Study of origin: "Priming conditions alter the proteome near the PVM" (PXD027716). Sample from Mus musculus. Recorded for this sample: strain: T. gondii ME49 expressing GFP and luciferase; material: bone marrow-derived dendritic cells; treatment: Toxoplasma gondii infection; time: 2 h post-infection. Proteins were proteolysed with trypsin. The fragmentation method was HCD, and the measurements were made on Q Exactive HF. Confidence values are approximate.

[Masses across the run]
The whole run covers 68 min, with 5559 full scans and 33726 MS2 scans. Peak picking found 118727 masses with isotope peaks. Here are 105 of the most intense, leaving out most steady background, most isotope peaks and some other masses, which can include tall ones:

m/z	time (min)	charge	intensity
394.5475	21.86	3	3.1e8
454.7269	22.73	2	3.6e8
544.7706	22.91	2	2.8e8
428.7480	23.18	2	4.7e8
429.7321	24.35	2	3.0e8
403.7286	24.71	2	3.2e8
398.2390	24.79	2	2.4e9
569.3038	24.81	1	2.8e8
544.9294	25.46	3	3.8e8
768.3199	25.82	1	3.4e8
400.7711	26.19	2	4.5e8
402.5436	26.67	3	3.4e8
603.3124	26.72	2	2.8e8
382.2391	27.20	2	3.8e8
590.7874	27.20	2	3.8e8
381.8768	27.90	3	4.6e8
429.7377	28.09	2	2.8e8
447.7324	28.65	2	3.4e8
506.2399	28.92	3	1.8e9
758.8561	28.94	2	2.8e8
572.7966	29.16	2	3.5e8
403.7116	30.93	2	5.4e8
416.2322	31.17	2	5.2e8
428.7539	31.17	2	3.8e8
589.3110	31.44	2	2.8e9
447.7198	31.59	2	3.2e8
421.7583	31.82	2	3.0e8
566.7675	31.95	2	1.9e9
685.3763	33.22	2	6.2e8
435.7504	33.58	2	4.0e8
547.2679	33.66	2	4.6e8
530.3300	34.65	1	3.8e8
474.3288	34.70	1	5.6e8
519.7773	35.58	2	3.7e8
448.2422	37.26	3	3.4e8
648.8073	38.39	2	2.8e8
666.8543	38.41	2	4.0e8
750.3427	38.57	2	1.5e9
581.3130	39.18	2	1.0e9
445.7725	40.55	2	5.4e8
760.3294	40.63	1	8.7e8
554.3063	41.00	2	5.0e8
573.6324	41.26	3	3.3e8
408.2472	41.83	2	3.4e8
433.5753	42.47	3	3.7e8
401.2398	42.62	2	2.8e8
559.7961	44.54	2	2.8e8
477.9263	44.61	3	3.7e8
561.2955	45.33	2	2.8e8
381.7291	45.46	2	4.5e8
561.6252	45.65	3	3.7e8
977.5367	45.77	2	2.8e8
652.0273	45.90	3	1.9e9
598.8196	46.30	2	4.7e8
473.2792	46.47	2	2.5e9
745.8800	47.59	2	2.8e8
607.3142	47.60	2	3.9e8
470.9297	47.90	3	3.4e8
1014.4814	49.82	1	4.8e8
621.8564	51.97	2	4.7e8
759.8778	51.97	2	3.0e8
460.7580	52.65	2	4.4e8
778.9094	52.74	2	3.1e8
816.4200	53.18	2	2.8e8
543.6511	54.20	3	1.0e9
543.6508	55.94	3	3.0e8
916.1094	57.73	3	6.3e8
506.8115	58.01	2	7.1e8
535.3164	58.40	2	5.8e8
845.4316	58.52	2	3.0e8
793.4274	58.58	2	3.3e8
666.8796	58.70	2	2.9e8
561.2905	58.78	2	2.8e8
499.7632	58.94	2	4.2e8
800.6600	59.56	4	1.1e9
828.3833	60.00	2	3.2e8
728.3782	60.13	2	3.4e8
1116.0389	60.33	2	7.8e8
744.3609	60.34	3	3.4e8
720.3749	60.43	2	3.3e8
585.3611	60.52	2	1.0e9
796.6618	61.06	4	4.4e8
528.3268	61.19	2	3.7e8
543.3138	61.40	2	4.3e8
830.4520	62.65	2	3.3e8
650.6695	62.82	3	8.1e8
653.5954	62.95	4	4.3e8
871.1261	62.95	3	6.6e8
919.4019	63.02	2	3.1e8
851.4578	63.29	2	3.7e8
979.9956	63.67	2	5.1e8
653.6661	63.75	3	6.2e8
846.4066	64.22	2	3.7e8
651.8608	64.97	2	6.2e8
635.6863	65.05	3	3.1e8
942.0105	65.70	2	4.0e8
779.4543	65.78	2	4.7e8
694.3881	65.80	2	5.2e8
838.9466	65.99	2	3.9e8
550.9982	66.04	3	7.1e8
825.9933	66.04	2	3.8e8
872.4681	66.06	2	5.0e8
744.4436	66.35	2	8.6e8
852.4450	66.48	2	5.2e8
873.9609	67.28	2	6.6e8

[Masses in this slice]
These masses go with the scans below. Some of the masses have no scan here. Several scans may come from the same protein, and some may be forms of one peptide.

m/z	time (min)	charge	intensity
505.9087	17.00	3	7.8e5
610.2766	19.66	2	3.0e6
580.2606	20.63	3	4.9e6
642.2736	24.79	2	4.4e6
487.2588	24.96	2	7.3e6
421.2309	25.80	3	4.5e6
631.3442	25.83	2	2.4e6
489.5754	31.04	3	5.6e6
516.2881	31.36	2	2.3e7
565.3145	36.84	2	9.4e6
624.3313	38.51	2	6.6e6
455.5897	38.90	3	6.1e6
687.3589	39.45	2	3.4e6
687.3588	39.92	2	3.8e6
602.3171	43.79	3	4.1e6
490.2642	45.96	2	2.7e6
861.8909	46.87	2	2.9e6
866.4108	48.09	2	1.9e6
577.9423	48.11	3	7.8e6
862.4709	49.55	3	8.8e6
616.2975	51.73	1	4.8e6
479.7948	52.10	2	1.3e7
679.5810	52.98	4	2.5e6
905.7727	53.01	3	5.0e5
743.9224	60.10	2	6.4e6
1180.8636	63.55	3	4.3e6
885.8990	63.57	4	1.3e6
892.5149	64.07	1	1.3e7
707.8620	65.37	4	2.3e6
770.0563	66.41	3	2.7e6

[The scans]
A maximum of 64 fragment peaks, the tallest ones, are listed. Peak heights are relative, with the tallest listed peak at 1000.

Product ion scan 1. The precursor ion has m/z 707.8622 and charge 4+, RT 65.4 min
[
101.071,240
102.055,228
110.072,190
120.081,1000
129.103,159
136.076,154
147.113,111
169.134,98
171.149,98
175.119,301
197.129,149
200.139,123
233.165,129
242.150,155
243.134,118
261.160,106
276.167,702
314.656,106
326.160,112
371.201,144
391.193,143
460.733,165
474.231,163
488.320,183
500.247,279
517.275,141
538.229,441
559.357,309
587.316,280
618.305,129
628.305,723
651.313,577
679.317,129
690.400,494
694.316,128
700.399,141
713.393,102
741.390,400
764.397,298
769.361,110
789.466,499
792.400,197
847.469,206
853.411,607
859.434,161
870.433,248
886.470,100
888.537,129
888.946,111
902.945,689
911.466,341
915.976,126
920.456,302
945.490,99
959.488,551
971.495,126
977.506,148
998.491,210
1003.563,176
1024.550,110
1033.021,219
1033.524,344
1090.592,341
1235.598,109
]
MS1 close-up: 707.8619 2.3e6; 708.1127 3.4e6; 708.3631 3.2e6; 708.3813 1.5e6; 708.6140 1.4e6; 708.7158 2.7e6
Annotation: 175.119 y1 +R, 276.167 y2 +T, 391.193 y3 +D, 538.229 y4 +M(ox), 651.313 y5 +L, 326.160 y5^2, 764.397 y6 +L, 911.466 y7 +F, 1024.550 y8 +I, 859.434 y14^2, 915.976 y15^2 +L, 371.201 b3 +RDV, 500.247 b4 +E, 628.305 b5 +Q, 314.656 b5^2, 741.390 b6 +L, 870.433 b7 +E, 998.491 b8 +Q, 853.411 b14^2, 902.945 b15^2 +V, 959.488 b16^2 +I, 1033.021 b17^2 +F, 474.231 y4-CH4SO, 587.316 y5-CH4SO, 700.399 y6-CH4SO, 847.469 y7-CH4SO, 971.495 y16-NH3^2, 713.393 a6, 233.165 internal-IF-CO, 242.150 internal-QL, 243.134 internal-LE, 261.160 internal-IF, 101.071 imm. Q, 102.055 imm. E, 110.072 imm. H, 120.081 imm. F, 1033.524 b17^2 iso1
Leading candidate: RDVEQLEQLIDNHDVIFLLM(ox)DTR
Reliability: high
Source protein: Ubiquitin-like modifier-activating enzyme ATG7 (Atg7, Q9D906)
Looks chimeric with: VQHQDALQISDVVMASLLR, charge 3, m/z 708.38; its peaks: 488.320 y4, 559.357 y5, 679.317 b6, 690.400 y6, 789.466 y7, 792.400 b7, 888.537 y8, 920.456 b8, 1003.563 y9, 1090.592 y10, 1235.598 b11

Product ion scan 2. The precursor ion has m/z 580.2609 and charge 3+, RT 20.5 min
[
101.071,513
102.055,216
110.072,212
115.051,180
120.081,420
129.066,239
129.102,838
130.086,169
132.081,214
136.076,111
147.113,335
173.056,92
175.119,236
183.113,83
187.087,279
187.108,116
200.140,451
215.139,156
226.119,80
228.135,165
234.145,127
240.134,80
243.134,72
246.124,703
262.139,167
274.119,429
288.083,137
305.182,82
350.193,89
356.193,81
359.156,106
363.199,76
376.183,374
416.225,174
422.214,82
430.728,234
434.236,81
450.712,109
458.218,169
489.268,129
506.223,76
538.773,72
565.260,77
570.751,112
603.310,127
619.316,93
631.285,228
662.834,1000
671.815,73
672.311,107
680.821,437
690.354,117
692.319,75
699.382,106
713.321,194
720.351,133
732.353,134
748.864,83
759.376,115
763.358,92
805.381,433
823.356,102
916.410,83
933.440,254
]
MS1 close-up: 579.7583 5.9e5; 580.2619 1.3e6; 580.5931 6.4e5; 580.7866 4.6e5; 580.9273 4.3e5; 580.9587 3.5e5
Annotation: none
Leading candidate: unknown

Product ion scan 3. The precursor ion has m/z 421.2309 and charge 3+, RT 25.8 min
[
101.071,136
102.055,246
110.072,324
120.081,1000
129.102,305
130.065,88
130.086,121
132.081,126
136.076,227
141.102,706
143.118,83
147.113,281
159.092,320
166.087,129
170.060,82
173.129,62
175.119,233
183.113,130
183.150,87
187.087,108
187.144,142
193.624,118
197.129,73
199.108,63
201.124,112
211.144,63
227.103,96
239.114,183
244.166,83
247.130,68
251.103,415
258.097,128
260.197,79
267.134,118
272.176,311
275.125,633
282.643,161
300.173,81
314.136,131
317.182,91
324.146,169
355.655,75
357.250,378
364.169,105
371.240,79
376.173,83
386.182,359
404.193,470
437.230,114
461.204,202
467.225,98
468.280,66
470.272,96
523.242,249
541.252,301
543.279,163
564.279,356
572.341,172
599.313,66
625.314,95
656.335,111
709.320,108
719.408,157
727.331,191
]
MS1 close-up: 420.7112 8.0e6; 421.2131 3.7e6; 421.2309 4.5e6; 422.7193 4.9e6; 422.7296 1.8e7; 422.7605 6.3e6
Annotation: 147.113 y1 +K, 260.197 y2 +L, 357.250 y3 +P, 572.341 y5 +SQ, 719.408 y6 +F, 317.182 b3 +KTS, 543.279 b5 +PE, 129.102 y1-H2O, 130.086 y1-NH3, 468.280 y4-NH3, 199.108 b4-NH3^2, 314.136 internal-SPE, 461.204 internal-SPEF, 101.071 imm. Q, 102.055 imm. E, 120.081 imm. F
Leading candidate: KTSPEFSQPLK
Reliability: high
Source protein: Thioredoxin-related transmembrane protein 1 (Tmx1, Q8VBT0)

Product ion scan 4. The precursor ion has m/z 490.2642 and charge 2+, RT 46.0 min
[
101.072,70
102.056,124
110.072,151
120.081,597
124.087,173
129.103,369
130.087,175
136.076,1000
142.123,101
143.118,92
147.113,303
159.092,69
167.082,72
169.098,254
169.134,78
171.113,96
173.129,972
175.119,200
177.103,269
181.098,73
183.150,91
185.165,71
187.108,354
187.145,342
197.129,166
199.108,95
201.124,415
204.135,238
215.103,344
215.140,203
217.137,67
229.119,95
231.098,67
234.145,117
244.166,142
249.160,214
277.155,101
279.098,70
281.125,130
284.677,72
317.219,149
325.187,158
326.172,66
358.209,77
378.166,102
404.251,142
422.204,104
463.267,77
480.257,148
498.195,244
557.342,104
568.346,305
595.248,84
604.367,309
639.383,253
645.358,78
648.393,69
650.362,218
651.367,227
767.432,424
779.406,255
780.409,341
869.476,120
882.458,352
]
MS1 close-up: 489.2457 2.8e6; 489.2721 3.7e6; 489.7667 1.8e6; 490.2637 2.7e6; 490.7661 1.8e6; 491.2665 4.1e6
Annotation: 175.119 y1 +R, 480.257 y4 +SAF, 650.362 y6 +GL, 779.406 y7 +E, 201.124 b2 +SL, 173.129 a2, 102.056 imm. E, 120.081 imm. F
Leading candidate: SLEGLSAFR
Reliability: high
Source protein: Leucine-rich melanocyte differentiation-associated protein (Lrmda, Q9D9B4)

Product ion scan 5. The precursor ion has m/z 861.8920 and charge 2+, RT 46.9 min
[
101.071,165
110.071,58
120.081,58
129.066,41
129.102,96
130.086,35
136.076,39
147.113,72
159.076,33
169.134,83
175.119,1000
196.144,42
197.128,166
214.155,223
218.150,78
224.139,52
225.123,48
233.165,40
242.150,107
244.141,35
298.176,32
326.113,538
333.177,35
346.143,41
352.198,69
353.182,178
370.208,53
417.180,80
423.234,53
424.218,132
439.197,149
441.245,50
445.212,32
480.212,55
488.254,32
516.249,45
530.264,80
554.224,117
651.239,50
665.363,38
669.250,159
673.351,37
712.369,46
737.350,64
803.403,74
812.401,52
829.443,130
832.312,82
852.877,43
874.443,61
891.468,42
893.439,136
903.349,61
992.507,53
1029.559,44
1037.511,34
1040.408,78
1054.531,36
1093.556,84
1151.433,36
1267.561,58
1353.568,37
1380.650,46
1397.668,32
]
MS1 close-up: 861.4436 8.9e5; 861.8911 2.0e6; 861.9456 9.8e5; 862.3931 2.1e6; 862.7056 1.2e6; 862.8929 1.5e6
Annotation: 175.119 y1 +R, 326.113 y2 +C(triox), 439.197 y3 +L, 554.224 y4 +D, 669.250 y5 +D, 832.312 y6 +Y, 903.349 y7 +A, 1040.408 y8 +H, 1353.568 y11 +ALE, 242.150 b2 +QI, 370.208 b3 +Q, 441.245 b4 +A, 891.468 b8, 1054.531 b9 +Y, 1397.668 b12 +DDL, 651.239 y5-H2O, 1151.433 y9-H2O, 224.139 b2-H2O, 225.123 b2-NH3, 352.198 b3-H2O, 353.182 b3-NH3, 423.234 b4-H2O, 424.218 b4-NH3, 665.363 b6-H2O, 803.403 b7-NH3, 874.443 b8-NH3, 1037.511 b9-NH3, 1267.561 b11-NH3, 1380.650 b12-NH3, 101.071 a1, 214.155 a2, 110.071 imm. H, 136.076 imm. Y
Leading candidate: QIQALEHAYDDLC(triox)R
Reliability: fairly high
Source protein: Ubiquitin-like modifier-activating enzyme ATG7 (Atg7, Q9D906)

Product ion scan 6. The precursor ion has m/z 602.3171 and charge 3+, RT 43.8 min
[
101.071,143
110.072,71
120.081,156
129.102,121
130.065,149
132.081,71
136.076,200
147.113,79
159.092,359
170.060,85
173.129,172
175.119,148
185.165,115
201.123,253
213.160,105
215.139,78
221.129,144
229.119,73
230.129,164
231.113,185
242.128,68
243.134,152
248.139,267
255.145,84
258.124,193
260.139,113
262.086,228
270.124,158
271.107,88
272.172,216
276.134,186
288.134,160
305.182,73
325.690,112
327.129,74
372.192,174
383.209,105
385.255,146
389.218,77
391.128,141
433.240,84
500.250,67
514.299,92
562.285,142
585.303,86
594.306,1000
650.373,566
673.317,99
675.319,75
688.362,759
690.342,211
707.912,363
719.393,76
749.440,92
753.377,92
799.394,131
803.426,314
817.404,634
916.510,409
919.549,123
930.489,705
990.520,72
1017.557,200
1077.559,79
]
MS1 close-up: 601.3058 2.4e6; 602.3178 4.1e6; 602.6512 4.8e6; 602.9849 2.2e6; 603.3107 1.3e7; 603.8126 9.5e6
Annotation: 175.119 y1 +R, 650.373 y5, 325.690 y5^2, 749.440 y6 +V, 919.549 y8 +GL, 707.912 y13^2, 262.086 b2 +M(ox)N, 391.128 b3 +E, 327.129 b3-CH4SO, 101.071 imm. Q, 110.072 imm. H
Leading candidate: M(ox)NEPPTSLGLVPHQIR
Reliability: fairly high
Source protein: Ubiquitin-like modifier-activating enzyme ATG7 (Atg7, Q9D906)
Looks chimeric with: QFLESSELPR, charge 2, m/z 603.31; its peaks: 272.172 y2, 276.134 b2, 385.255 y3, 389.218 b3, 514.299 y4, 688.362 y6, 817.404 y7, 930.489 y8, 1077.559 y9

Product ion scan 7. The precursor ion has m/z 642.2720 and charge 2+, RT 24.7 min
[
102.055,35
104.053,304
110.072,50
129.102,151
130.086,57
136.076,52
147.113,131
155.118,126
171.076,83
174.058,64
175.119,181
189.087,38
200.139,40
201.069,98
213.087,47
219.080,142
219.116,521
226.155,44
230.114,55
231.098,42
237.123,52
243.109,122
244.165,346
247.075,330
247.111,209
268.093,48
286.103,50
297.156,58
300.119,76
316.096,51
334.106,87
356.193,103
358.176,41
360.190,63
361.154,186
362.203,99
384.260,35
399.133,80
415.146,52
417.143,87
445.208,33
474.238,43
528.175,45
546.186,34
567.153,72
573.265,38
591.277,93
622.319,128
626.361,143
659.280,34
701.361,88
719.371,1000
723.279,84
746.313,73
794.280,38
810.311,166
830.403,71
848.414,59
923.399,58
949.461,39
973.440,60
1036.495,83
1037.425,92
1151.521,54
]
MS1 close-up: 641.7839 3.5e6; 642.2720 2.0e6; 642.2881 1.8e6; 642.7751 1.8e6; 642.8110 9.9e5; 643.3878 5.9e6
Annotation: 147.113 y1 +K, 244.165 y2 +P, 723.279 y6, 810.311 y7 +S, 923.399 y8 +L, 247.111 b2 +M(ox)V, 361.154 b3 +N, 474.238 b4 +L, 129.102 y1-H2O, 130.086 y1-NH3, 226.155 y2-H2O, 659.280 y6-CH4SO, 746.313 y7-CH4SO, 973.440 y9-CH4SO, 297.156 b3-CH4SO, 219.116 a2, 104.053 imm. M
Leading candidate: M(ox)VNLSGC(cam)M(ox)DPK
Reliability: fairly high
Source protein: Ubiquitin-like modifier-activating enzyme ATG7 (Atg7, Q9D906)
Looks chimeric with: MDSTEPPYSQK, charge 2, m/z 641.78; its peaks: 247.075 b2, 334.106 b3, 362.203 y3, 622.319 y5, 719.371 y6, 848.414 y7, 949.461 y8, 1036.495 y9, 1151.521 y10

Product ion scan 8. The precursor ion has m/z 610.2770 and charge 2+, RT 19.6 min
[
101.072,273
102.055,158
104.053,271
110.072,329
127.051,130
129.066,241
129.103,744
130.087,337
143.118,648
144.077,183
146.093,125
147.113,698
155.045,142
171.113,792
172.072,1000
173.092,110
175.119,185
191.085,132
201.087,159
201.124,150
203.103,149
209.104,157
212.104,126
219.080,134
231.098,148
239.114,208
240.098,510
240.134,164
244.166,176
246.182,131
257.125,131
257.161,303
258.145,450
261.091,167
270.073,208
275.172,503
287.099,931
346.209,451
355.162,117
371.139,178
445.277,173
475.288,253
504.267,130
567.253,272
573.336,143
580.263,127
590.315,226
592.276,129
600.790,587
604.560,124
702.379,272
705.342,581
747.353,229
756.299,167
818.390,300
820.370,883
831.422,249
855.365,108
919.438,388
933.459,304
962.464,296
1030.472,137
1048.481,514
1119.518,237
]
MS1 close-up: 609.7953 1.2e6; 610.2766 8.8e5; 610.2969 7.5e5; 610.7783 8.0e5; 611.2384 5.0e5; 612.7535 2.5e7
Annotation: 147.113 y1 +K, 275.172 y2 +Q, 475.288 y4 +TV, 590.315 y5 +D, 705.342 y6 +N(deam), 820.370 y7 +D, 933.459 y8 +I, 1048.481 y9 +D, 172.072 b2 +NG, 287.099 b3 +D, 129.103 y1-H2O, 130.087 y1-NH3, 257.161 y2-H2O, 258.145 y2-NH3, 1030.472 y9-H2O, 155.045 b2-NH3, 270.073 b3-NH3, 144.077 a2, 101.072 imm. Q
Leading candidate: NGDIDN(deam)DTVQK
Reliability: high
Source protein: ATP-dependent 6-phosphofructokinase, platelet type (Pfkp, Q9WUA3)

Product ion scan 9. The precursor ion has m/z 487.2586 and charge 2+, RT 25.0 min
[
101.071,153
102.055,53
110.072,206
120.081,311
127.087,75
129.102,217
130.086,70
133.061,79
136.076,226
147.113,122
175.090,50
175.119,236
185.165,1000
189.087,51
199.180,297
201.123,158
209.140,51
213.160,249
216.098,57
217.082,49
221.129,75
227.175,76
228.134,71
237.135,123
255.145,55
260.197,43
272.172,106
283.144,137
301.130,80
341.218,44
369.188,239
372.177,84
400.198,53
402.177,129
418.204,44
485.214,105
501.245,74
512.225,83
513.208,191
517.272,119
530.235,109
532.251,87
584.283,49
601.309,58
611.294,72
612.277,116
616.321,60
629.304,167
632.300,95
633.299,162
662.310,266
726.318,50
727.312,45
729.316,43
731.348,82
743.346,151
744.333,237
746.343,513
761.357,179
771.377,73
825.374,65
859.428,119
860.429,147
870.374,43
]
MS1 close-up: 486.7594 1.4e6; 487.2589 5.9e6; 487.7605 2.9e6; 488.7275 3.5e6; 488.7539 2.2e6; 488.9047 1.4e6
Annotation: 175.119 y1 +R, 418.204 y3 +QD, 517.272 y4 +V, 632.300 y5 +D, 746.343 y6 +N, 859.428 y7 +L, 227.175 b2 +IL, 341.218 b3 +N, 400.198 y3-H2O, 729.316 y6-NH3, 199.180 a2, 101.071 imm. Q, 633.299 y5 iso1, 860.429 y7 iso1
Leading candidate: ILNDVQDR isolated at M+1
Reliability: fairly high
Alternatives: ILNHSFDK [very low]

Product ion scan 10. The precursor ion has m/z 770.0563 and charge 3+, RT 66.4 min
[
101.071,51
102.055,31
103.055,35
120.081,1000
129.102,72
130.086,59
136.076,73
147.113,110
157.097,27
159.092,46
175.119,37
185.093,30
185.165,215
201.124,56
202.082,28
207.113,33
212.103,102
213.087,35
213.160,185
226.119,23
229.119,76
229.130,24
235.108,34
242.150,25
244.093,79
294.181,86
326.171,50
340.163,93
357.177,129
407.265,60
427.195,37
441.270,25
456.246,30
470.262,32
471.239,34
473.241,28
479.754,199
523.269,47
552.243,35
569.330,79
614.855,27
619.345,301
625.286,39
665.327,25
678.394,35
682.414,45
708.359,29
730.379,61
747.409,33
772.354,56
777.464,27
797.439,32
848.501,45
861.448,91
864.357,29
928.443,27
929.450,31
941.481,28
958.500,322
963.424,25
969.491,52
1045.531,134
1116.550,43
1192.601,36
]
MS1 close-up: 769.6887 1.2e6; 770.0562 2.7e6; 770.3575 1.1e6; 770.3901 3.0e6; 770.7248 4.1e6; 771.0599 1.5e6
Annotation: 147.113 y1 +K, 294.181 y2 +F, 407.265 y3 +L, 619.345 y5 +PD, 747.409 y6 +Q, 861.448 y7 +N, 958.500 y8 +P, 479.754 y8^2, 1045.531 y9 +S, 523.269 y9^2, 1192.601 y10 +F, 213.160 b2 +LV, 441.270 b4 +ID, 569.330 b5 +Q, 682.414 b6 +I, 797.439 b7 +D, 129.102 y1-H2O, 130.086 y1-NH3, 730.379 y6-NH3, 941.481 y8-NH3, 471.239 y8-NH3^2, 185.165 a2, 157.097 internal-SP-CO, 185.093 internal-SP, 201.124 internal-ID-CO, 207.113 internal-FS-CO, 212.103 internal-PN, 213.087 internal-PD, 226.119 internal-QP, 229.119 internal-ID, 235.108 internal-FS, 242.150 internal-QI, 244.093 internal-DQ, 326.171 internal-PDL, 340.163 internal-PNQ, 357.177 internal-IDQ, 427.195 internal-SPNQ, 456.246 internal-VIDQ, 470.262 internal-IDQI, 473.241 internal-PDLF, 552.243 internal-PNQPD, 665.327 internal-PNQPDL, 101.071 imm. Q, 120.081 imm. F
Leading candidate: LVIDQIDNGFFSPNQPDLFK isolated at M+1
Reliability: fairly high
Source protein: Glycogen phosphorylase, liver form (Pygl, Q9ET01)
Looks chimeric with: WGEAGAEYVVESTGVFTTM(ox)EK, charge 3, m/z 769.69; its peaks: 625.286 y5, 772.354 y6, 864.357 b8, 928.443 y8, 963.424 b9

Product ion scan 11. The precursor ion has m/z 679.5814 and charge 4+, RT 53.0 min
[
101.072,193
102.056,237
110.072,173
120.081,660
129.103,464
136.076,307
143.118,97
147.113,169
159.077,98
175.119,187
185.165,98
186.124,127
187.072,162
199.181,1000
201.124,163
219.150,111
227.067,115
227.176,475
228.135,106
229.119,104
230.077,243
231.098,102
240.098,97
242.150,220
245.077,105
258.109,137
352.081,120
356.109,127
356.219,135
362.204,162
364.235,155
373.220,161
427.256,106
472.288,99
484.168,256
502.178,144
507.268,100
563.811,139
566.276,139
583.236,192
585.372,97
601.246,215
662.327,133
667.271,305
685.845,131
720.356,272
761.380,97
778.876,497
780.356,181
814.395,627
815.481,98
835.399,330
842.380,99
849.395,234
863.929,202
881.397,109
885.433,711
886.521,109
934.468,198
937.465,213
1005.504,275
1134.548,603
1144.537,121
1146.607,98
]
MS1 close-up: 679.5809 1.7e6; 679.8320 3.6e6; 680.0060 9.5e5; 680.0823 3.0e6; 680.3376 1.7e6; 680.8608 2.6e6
Annotation: 175.119 y1 +R, 885.433 y7, 507.268 y8^2 +K, 563.811 y9^2 +L, 685.845 y11^2 +ED, 778.876 y13^2 +GE, 814.395 y14^2 +A, 863.929 y15^2 +V, 937.465 y16^2 +F, 245.077 b2 +ED, 502.178 b4 +EQ, 601.246 b5 +V, 227.067 b2-H2O, 356.109 b3-H2O, 484.168 b4-H2O, 583.236 b5-H2O, 102.056 a1, 228.135 internal-VAG, 240.098 internal-AGE-H2O, 258.109 internal-AGE, 101.072 imm. Q, 110.072 imm. H, 120.081 imm. F
Leading candidate: EDEQVIQFVAGEEDLKPQHSNFR
Reliability: high
Source protein: Programmed cell death 1 ligand 1 (Cd274, Q9EP73)

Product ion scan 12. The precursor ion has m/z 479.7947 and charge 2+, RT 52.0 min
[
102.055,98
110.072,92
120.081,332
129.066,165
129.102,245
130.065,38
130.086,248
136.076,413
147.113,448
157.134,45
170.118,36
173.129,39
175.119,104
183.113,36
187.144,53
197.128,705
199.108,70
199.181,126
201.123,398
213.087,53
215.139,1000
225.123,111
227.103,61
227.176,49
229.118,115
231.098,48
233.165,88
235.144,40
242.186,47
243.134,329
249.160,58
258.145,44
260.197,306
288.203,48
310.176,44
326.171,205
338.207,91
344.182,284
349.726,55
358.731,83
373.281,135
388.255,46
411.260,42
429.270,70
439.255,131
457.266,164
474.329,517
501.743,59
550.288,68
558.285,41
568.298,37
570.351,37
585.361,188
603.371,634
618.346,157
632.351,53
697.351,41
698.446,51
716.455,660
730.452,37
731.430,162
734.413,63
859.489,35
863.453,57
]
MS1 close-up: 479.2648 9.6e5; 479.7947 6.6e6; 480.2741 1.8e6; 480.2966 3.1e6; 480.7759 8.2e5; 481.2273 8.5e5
Annotation: none
Leading candidate: unknown

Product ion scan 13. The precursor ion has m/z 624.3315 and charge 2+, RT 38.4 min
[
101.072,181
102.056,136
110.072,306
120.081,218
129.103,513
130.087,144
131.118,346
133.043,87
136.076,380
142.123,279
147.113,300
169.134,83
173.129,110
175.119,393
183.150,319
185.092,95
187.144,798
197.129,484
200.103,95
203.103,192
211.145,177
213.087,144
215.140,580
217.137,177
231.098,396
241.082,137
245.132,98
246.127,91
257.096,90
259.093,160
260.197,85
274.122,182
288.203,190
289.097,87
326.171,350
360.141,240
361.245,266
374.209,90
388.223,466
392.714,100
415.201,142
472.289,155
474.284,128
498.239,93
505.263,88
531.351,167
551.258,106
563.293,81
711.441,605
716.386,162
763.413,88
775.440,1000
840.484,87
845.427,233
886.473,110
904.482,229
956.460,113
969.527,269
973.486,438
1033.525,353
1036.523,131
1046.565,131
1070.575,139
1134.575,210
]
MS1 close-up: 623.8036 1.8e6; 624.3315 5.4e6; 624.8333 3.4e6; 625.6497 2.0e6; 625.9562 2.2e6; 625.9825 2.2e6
Annotation: 147.113 y1 +K, 260.197 y2 +L, 361.245 y3 +T, 531.351 y5 +GI, 775.440 y7 +PM(ox), 388.223 y7^2, 904.482 y8 +E, 1033.525 y9 +E, 1134.575 y10 +T, 215.140 b2 +IT, 129.103 y1-H2O, 130.087 y1-NH3, 711.441 y7-CH4SO, 840.484 y8-CH4SO, 886.473 y8-H2O, 969.527 y9-CH4SO, 1070.575 y10-CH4SO, 197.129 b2-H2O, 326.171 b3-H2O, 187.144 a2, 360.141 internal-TEE, 415.201 internal-PM(ox)GI, 102.056 imm. E
Leading candidate: ITEEPM(ox)GITLK
Reliability: high
Source protein: 55 kDa erythrocyte membrane protein (Mpp1, P70290)

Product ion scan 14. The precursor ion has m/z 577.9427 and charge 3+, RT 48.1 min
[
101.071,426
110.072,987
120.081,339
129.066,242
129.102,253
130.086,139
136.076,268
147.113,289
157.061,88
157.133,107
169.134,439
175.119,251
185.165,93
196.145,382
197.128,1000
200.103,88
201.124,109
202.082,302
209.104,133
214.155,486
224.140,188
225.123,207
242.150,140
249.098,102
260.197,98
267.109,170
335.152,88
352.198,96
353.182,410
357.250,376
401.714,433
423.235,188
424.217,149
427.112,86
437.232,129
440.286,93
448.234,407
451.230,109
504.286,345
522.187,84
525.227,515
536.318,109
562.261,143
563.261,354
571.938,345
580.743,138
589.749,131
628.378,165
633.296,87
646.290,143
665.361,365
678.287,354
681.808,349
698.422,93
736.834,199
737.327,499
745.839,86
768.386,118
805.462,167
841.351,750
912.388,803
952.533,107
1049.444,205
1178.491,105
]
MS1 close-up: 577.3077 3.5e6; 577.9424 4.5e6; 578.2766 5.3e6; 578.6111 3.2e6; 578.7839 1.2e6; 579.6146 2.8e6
Against scan 5, the neutral mass is about 9.04 Da heavier. Recurring here: that scan's b2 and y1. Shifted by that mass: that scan's y2 to 335.152, y3 to 448.234, y4 to 563.261, y5 to 678.287, y6 to 841.351.
Annotation: 175.119 y1 +R, 335.152 y2 +C(cam), 448.234 y3 +L, 563.261 y4 +D, 678.287 y5 +D, 841.351 y6 +Y, 912.388 y7 +A, 1049.444 y8 +H, 525.227 y8^2, 1178.491 y9 +E, 589.749 y9^2, 646.290 y10^2 +L, 681.808 y11^2 +A, 745.839 y12^2 +Q, 242.150 b2 +QI, 580.743 y9-H2O^2, 736.834 y12-H2O^2, 737.327 y12-NH3^2, 224.140 b2-H2O, 225.123 b2-NH3, 352.198 b3-H2O, 353.182 b3-NH3, 423.235 b4-H2O, 424.217 b4-NH3, 536.318 b5-H2O, 665.361 b6-H2O, 401.714 b7-H2O^2, 437.232 b8-H2O^2, 101.071 a1, 214.155 a2, 571.938 prec-H2O^3, 200.103 internal-QA, 209.104 internal-HA, 249.098 internal-EH-H2O, 267.109 internal-EH, 451.230 internal-ALEH, 110.072 imm. H, 136.076 imm. Y
Leading candidate: QIQALEHAYDDLC(cam)R
Reliability: high
Source protein: Ubiquitin-like modifier-activating enzyme ATG7 (Atg7, Q9D906)

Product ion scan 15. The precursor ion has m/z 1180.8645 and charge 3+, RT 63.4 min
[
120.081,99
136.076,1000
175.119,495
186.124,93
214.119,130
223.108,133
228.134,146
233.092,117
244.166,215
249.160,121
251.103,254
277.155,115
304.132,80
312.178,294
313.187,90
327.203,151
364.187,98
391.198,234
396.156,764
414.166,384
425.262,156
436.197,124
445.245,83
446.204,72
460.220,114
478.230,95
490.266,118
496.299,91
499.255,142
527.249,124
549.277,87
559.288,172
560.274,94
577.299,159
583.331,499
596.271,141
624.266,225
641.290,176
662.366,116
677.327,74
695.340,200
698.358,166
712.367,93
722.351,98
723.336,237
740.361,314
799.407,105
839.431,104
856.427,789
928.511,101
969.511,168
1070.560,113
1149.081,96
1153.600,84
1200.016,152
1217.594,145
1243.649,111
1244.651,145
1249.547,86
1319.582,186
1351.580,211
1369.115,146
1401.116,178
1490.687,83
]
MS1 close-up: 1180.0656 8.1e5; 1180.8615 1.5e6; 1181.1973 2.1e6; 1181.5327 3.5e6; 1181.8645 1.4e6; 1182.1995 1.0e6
Annotation: 175.119 y1 +R, 312.178 y2 +H, 425.262 y3 +L, 496.299 y4 +A, 583.331 y5 +S, 698.358 y6 +D, 799.407 y7 +T, 856.427 y8 +G, 969.511 y9 +I, 1070.560 y10 +T, 1217.594 y11 +M(ox), 1490.687 y14 +GTD, 1200.016 y22^2, 1249.547 y23^2 +V, 1351.580 y25^2 +GM(ox), 1401.116 y26^2 +V, 251.103 b2 +YS, 414.166 b3 +Y, 527.249 b4 +L, 641.290 b5 +N, 740.361 b6 +V, 839.431 b7 +V, 391.198 y7-H2O^2, 1153.600 y11-CH4SO, 1319.582 y25-CH4SO^2, 1369.115 y26-CH4SO^2, 233.092 b2-H2O, 396.156 b3-H2O, 624.266 b5-NH3, 722.351 b6-H2O, 723.336 b6-NH3, 223.108 a2, 499.255 a4, 712.367 a6, 186.124 internal-NV-CO, 214.119 internal-NV, 228.134 internal-LN, 249.160 internal-YL-CO, 277.155 internal-YL, 304.132 internal-VGM(ox), 313.187 internal-NVV, 327.203 internal-LNV, 364.187 internal-SYL, 478.230 internal-SYLN, 490.266 internal-YLNV, 120.081 imm. F, 136.076 imm. Y
Leading candidate: YSYLNVVGM(ox)VGSIDNDFC(cam)GTDM(ox)TIGTDSALHR
Reliability: high
Source protein: ATP-dependent 6-phosphofructokinase, platelet type (Pfkp, Q9WUA3)

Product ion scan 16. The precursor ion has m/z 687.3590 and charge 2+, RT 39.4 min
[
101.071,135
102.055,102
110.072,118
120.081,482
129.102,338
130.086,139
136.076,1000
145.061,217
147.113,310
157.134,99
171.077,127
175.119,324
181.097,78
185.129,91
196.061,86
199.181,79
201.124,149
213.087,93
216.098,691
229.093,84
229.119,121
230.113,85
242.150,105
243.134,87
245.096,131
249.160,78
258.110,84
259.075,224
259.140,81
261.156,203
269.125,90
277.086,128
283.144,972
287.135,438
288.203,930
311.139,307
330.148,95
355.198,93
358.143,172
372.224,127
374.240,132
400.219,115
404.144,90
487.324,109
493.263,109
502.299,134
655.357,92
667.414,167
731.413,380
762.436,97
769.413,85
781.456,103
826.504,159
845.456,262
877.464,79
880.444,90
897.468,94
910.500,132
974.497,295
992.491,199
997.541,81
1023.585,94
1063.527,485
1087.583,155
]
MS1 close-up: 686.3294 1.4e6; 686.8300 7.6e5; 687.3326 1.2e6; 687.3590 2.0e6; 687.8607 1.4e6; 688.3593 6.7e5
Annotation: 147.113 y1 +K, 261.156 y2 +N, 374.240 y3 +L, 487.324 y4 +L, 731.413 y6 +PM(ox), 845.456 y7 +N, 974.497 y8 +E, 1087.583 y9 +L, 145.061 b2 +SG, 216.098 b3 +A, 287.135 b4 +A, 400.219 b5 +L, 129.102 y1-H2O, 130.086 y1-NH3, 667.414 y6-CH4SO, 781.456 y7-CH4SO, 910.500 y8-CH4SO, 1023.585 y9-CH4SO, 269.125 b4-H2O, 259.140 a4, 372.224 a5, 655.357 prec-CH4SO^2, 102.055 imm. E
Leading candidate: SGAALENPM(ox)LLNK
Reliability: high
Source protein: Ubiquitin-like modifier-activating enzyme ATG7 (Atg7, Q9D906)

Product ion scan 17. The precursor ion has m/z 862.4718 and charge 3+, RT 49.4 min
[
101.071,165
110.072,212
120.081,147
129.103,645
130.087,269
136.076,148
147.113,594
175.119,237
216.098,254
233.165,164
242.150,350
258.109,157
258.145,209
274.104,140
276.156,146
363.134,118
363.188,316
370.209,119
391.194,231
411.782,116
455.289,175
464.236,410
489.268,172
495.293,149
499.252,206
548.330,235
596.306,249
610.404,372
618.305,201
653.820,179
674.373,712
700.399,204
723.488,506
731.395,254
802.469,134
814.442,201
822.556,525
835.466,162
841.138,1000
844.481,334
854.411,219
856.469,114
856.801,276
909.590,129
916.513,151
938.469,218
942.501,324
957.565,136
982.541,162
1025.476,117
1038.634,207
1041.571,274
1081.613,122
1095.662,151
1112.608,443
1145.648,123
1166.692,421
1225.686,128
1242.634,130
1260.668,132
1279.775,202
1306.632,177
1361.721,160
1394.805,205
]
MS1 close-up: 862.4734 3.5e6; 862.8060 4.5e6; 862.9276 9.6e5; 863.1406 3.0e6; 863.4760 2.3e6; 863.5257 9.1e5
Annotation: 147.113 y1 +K, 276.156 y2 +E, 363.188 y3 +S, 464.236 y4 +T, 674.373 y6 +PI, 802.469 y7 +K, 916.513 y8 +N, 596.306 y10^2 +M(ox)Q, 1306.632 y11 +D, 653.820 y11^2, 610.404 b5, 723.488 b6 +I, 822.556 b7 +V, 411.782 b7^2, 909.590 b8 +S, 1038.634 b9 +E, 1095.662 b10 +G, 548.330 b10^2, 1166.692 b11 +A, 1279.775 b12 +I, 1394.805 b13 +D, 129.103 y1-H2O, 130.087 y1-NH3, 258.145 y2-H2O, 1242.634 y11-CH4SO, 841.138 prec-CH4SO^3, 856.469 prec-H2O^3, 856.801 prec-NH3^3, 242.150 internal-GAI, 258.109 internal-EGA, 274.104 internal-SEG, 101.071 imm. Q
Leading candidate: RLNIIIVSEGAIDM(ox)QNKPITSEK
Reliability: high
Source protein: ATP-dependent 6-phosphofructokinase, platelet type (Pfkp, Q9WUA3)

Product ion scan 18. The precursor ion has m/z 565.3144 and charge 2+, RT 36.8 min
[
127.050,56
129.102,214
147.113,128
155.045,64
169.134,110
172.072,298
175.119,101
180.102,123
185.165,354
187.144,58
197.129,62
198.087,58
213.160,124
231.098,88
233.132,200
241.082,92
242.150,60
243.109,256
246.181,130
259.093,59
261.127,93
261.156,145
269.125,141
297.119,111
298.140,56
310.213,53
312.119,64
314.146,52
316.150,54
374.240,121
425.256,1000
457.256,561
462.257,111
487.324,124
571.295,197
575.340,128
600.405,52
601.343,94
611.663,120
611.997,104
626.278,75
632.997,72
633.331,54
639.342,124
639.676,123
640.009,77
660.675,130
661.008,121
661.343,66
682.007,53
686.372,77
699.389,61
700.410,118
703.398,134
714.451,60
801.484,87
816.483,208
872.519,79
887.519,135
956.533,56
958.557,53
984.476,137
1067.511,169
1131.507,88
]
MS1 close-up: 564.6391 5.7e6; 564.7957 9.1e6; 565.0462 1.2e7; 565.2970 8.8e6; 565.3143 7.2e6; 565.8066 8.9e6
Annotation: 147.113 y1 +K, 246.181 y2 +V, 462.257 y4 +TD, 575.340 y5 +I, 703.398 y6 +Q, 816.483 y7 +L, 887.519 y8 +A, 958.557 y9 +A, 172.072 b2 +GN, 243.109 b3 +A, 314.146 b4 +A, 129.102 y1-H2O, 686.372 y6-NH3, 155.045 b2-NH3, 297.119 b4-NH3, 298.140 internal-TDV-H2O, 316.150 internal-TDV
Leading candidate: GNAALQITDVK
Reliability: high
Source protein: Programmed cell death 1 ligand 1 (Cd274, Q9EP73)

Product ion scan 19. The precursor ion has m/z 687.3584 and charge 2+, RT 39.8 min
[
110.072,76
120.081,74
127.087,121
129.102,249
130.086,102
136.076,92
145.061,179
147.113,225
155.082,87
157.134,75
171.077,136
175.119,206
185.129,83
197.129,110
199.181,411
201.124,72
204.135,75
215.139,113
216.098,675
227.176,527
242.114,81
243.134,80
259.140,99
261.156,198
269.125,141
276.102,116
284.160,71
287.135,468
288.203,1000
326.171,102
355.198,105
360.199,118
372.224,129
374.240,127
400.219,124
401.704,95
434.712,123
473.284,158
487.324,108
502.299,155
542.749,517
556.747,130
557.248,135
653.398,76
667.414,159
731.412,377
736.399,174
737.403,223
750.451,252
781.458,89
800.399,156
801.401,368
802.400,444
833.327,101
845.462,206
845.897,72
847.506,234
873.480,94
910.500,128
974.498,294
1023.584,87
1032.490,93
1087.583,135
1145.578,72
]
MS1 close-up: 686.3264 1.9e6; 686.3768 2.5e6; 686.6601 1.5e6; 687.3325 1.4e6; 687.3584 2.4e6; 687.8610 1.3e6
Same precursor as scan 16 and at about the same time. Recurring here: that scan's y1, y2, y3, y4, y6, y7, y8 and y9.
Annotation: 147.113 y1 +K, 261.156 y2 +N, 374.240 y3 +L, 487.324 y4 +L, 731.412 y6 +PM(ox), 845.462 y7 +N, 974.498 y8 +E, 1087.583 y9 +L, 145.061 b2 +SG, 216.098 b3 +A, 287.135 b4 +A, 400.219 b5 +L, 129.102 y1-H2O, 130.086 y1-NH3, 667.414 y6-CH4SO, 781.458 y7-CH4SO, 910.500 y8-CH4SO, 1023.584 y9-CH4SO, 269.125 b4-H2O, 259.140 a4, 372.224 a5
Leading candidate: SGAALENPM(ox)LLNK
Reliability: high
Source protein: Ubiquitin-like modifier-activating enzyme ATG7 (Atg7, Q9D906)

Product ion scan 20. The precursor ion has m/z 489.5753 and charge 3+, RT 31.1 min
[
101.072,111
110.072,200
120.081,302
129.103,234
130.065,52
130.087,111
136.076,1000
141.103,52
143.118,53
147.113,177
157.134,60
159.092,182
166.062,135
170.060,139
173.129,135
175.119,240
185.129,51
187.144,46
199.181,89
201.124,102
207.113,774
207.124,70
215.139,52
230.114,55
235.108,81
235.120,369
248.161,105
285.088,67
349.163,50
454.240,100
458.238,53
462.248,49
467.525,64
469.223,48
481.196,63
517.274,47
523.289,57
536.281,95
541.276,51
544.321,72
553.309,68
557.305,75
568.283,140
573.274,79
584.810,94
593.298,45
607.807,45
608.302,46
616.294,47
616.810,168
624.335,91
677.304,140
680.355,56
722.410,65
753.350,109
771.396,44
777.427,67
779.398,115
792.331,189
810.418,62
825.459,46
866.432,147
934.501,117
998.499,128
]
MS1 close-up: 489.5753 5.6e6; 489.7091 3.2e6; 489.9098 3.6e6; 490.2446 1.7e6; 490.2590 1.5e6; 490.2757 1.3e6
Annotation: 147.113 y1 +K, 248.161 y2 +T, 523.289 y4 +FQ, 624.335 y5 +T, 998.499 y8 +NLM(ox), 568.283 y9^2 +H, 616.810 y10^2 +P, 235.108 b2 +AY, 469.223 b4 +PH, 129.103 y1-H2O, 130.087 y1-NH3, 934.501 y8-CH4SO, 536.281 y9-CH4SO^2, 584.810 y10-CH4SO^2, 607.807 y10-H2O^2, 608.302 y10-NH3^2, 207.113 a2, 207.124 internal-PH-CO, 230.114 internal-QT, 235.120 internal-PH, 349.163 internal-PHN, 462.248 internal-PHNL, 101.072 imm. Q, 110.072 imm. H, 120.081 imm. F, 136.076 imm. Y
Leading candidate: AYPHNLM(ox)TFQTK
Reliability: high
Source protein: Translocating chain-associated membrane protein 1 (Tram1, Q91V04)

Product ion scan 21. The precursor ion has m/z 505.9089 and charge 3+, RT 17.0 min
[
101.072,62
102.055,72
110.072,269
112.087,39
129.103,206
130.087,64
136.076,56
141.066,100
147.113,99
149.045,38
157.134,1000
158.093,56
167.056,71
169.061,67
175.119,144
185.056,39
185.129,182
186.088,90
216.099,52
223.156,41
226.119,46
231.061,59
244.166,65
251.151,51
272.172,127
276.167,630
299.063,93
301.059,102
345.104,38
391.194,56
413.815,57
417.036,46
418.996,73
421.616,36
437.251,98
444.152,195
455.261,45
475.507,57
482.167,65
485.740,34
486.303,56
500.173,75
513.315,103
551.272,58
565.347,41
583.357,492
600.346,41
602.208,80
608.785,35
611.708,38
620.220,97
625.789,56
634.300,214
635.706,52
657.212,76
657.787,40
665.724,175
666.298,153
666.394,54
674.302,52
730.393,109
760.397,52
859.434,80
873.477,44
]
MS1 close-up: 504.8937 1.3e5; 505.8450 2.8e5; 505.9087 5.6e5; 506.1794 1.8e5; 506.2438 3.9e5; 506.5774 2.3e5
Annotation: 147.113 y1 +K, 486.303 y4 +PNK, 583.357 y5 +P, 730.393 y6 +M(ox), 859.434 y7 +E, 551.272 y9^2 +NQ, 608.785 y10^2 +D, 666.298 y11^2 +D, 185.129 b2 +AI, 129.103 y1-H2O, 130.087 y1-NH3, 666.394 y6-CH4SO, 485.740 y8-NH3^2, 634.300 y11-CH4SO^2, 657.787 y11-NH3^2, 157.134 a2, 345.104 internal-DDN, 437.251 internal-PPNK, 101.072 imm. Q, 102.055 imm. E
Leading candidate: AIDDNQEM(ox)PPNKK
Reliability: high
Source protein: THO complex subunit 2 (Thoc2, B1AZI6)

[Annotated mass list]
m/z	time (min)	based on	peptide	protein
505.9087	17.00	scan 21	AIDDNQEM(ox)PPNKK	Thoc2
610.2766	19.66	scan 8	NGDIDN(deam)DTVQK	Pfkp
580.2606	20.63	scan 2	unknown	-
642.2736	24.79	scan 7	M(ox)VNLSGC(cam)M(ox)DPK	Atg7
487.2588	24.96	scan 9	ILNDVQDR isolated at M+1	-
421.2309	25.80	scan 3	KTSPEFSQPLK	Tmx1
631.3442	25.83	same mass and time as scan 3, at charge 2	KTSPEFSQPLK	Tmx1
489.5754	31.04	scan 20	AYPHNLM(ox)TFQTK	Tram1
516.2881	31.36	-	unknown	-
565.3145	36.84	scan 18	GNAALQITDVK	Cd274
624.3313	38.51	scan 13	ITEEPM(ox)GITLK	Mpp1
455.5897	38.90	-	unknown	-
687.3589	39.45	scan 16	SGAALENPM(ox)LLNK	Atg7
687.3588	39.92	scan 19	SGAALENPM(ox)LLNK	Atg7
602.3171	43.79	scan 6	M(ox)NEPPTSLGLVPHQIR	Atg7
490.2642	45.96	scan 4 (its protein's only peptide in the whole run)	SLEGLSAFR	Lrmda (rests on one peptide)
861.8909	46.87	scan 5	QIQALEHAYDDLC(triox)R	Atg7
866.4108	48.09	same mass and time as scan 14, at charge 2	QIQALEHAYDDLC(cam)R	Atg7
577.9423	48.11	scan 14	QIQALEHAYDDLC(cam)R	Atg7
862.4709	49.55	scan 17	RLNIIIVSEGAIDM(ox)QNKPITSEK	Pfkp
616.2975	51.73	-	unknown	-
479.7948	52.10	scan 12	unknown	-
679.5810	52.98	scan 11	EDEQVIQFVAGEEDLKPQHSNFR	Cd274
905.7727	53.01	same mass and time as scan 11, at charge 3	EDEQVIQFVAGEEDLKPQHSNFR	Cd274
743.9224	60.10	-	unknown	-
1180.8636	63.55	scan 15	YSYLNVVGM(ox)VGSIDNDFC(cam)GTDM(ox)TIGTDSALHR	Pfkp
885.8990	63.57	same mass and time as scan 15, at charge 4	YSYLNVVGM(ox)VGSIDNDFC(cam)GTDM(ox)TIGTDSALHR	Pfkp
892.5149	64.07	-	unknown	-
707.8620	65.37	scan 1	RDVEQLEQLIDNHDVIFLLM(ox)DTR	Atg7
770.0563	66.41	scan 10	LVIDQIDNGFFSPNQPDLFK isolated at M+1	Pygl

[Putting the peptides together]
- Scans 1, 5, 6, 7, 14, 16 and 19: 5 peptides of Ubiquitin-like modifier-activating enzyme ATG7 (Atg7, Q9D906). These scans cover residues 114-126, 172-185, 312-322, 452-474 and 607-622 of its 698 residues.
- Scans 8, 15 and 17: 3 peptides of ATP-dependent 6-phosphofructokinase, platelet type (Pfkp, Q9WUA3). These scans cover residues 150-192 and 264-286 of its 784 residues.
- Scans 11 and 18: 2 peptides of Programmed cell death 1 ligand 1 (Cd274, Q9EP73). These scans cover residues 60-82 and 95-105 of its 290 residues.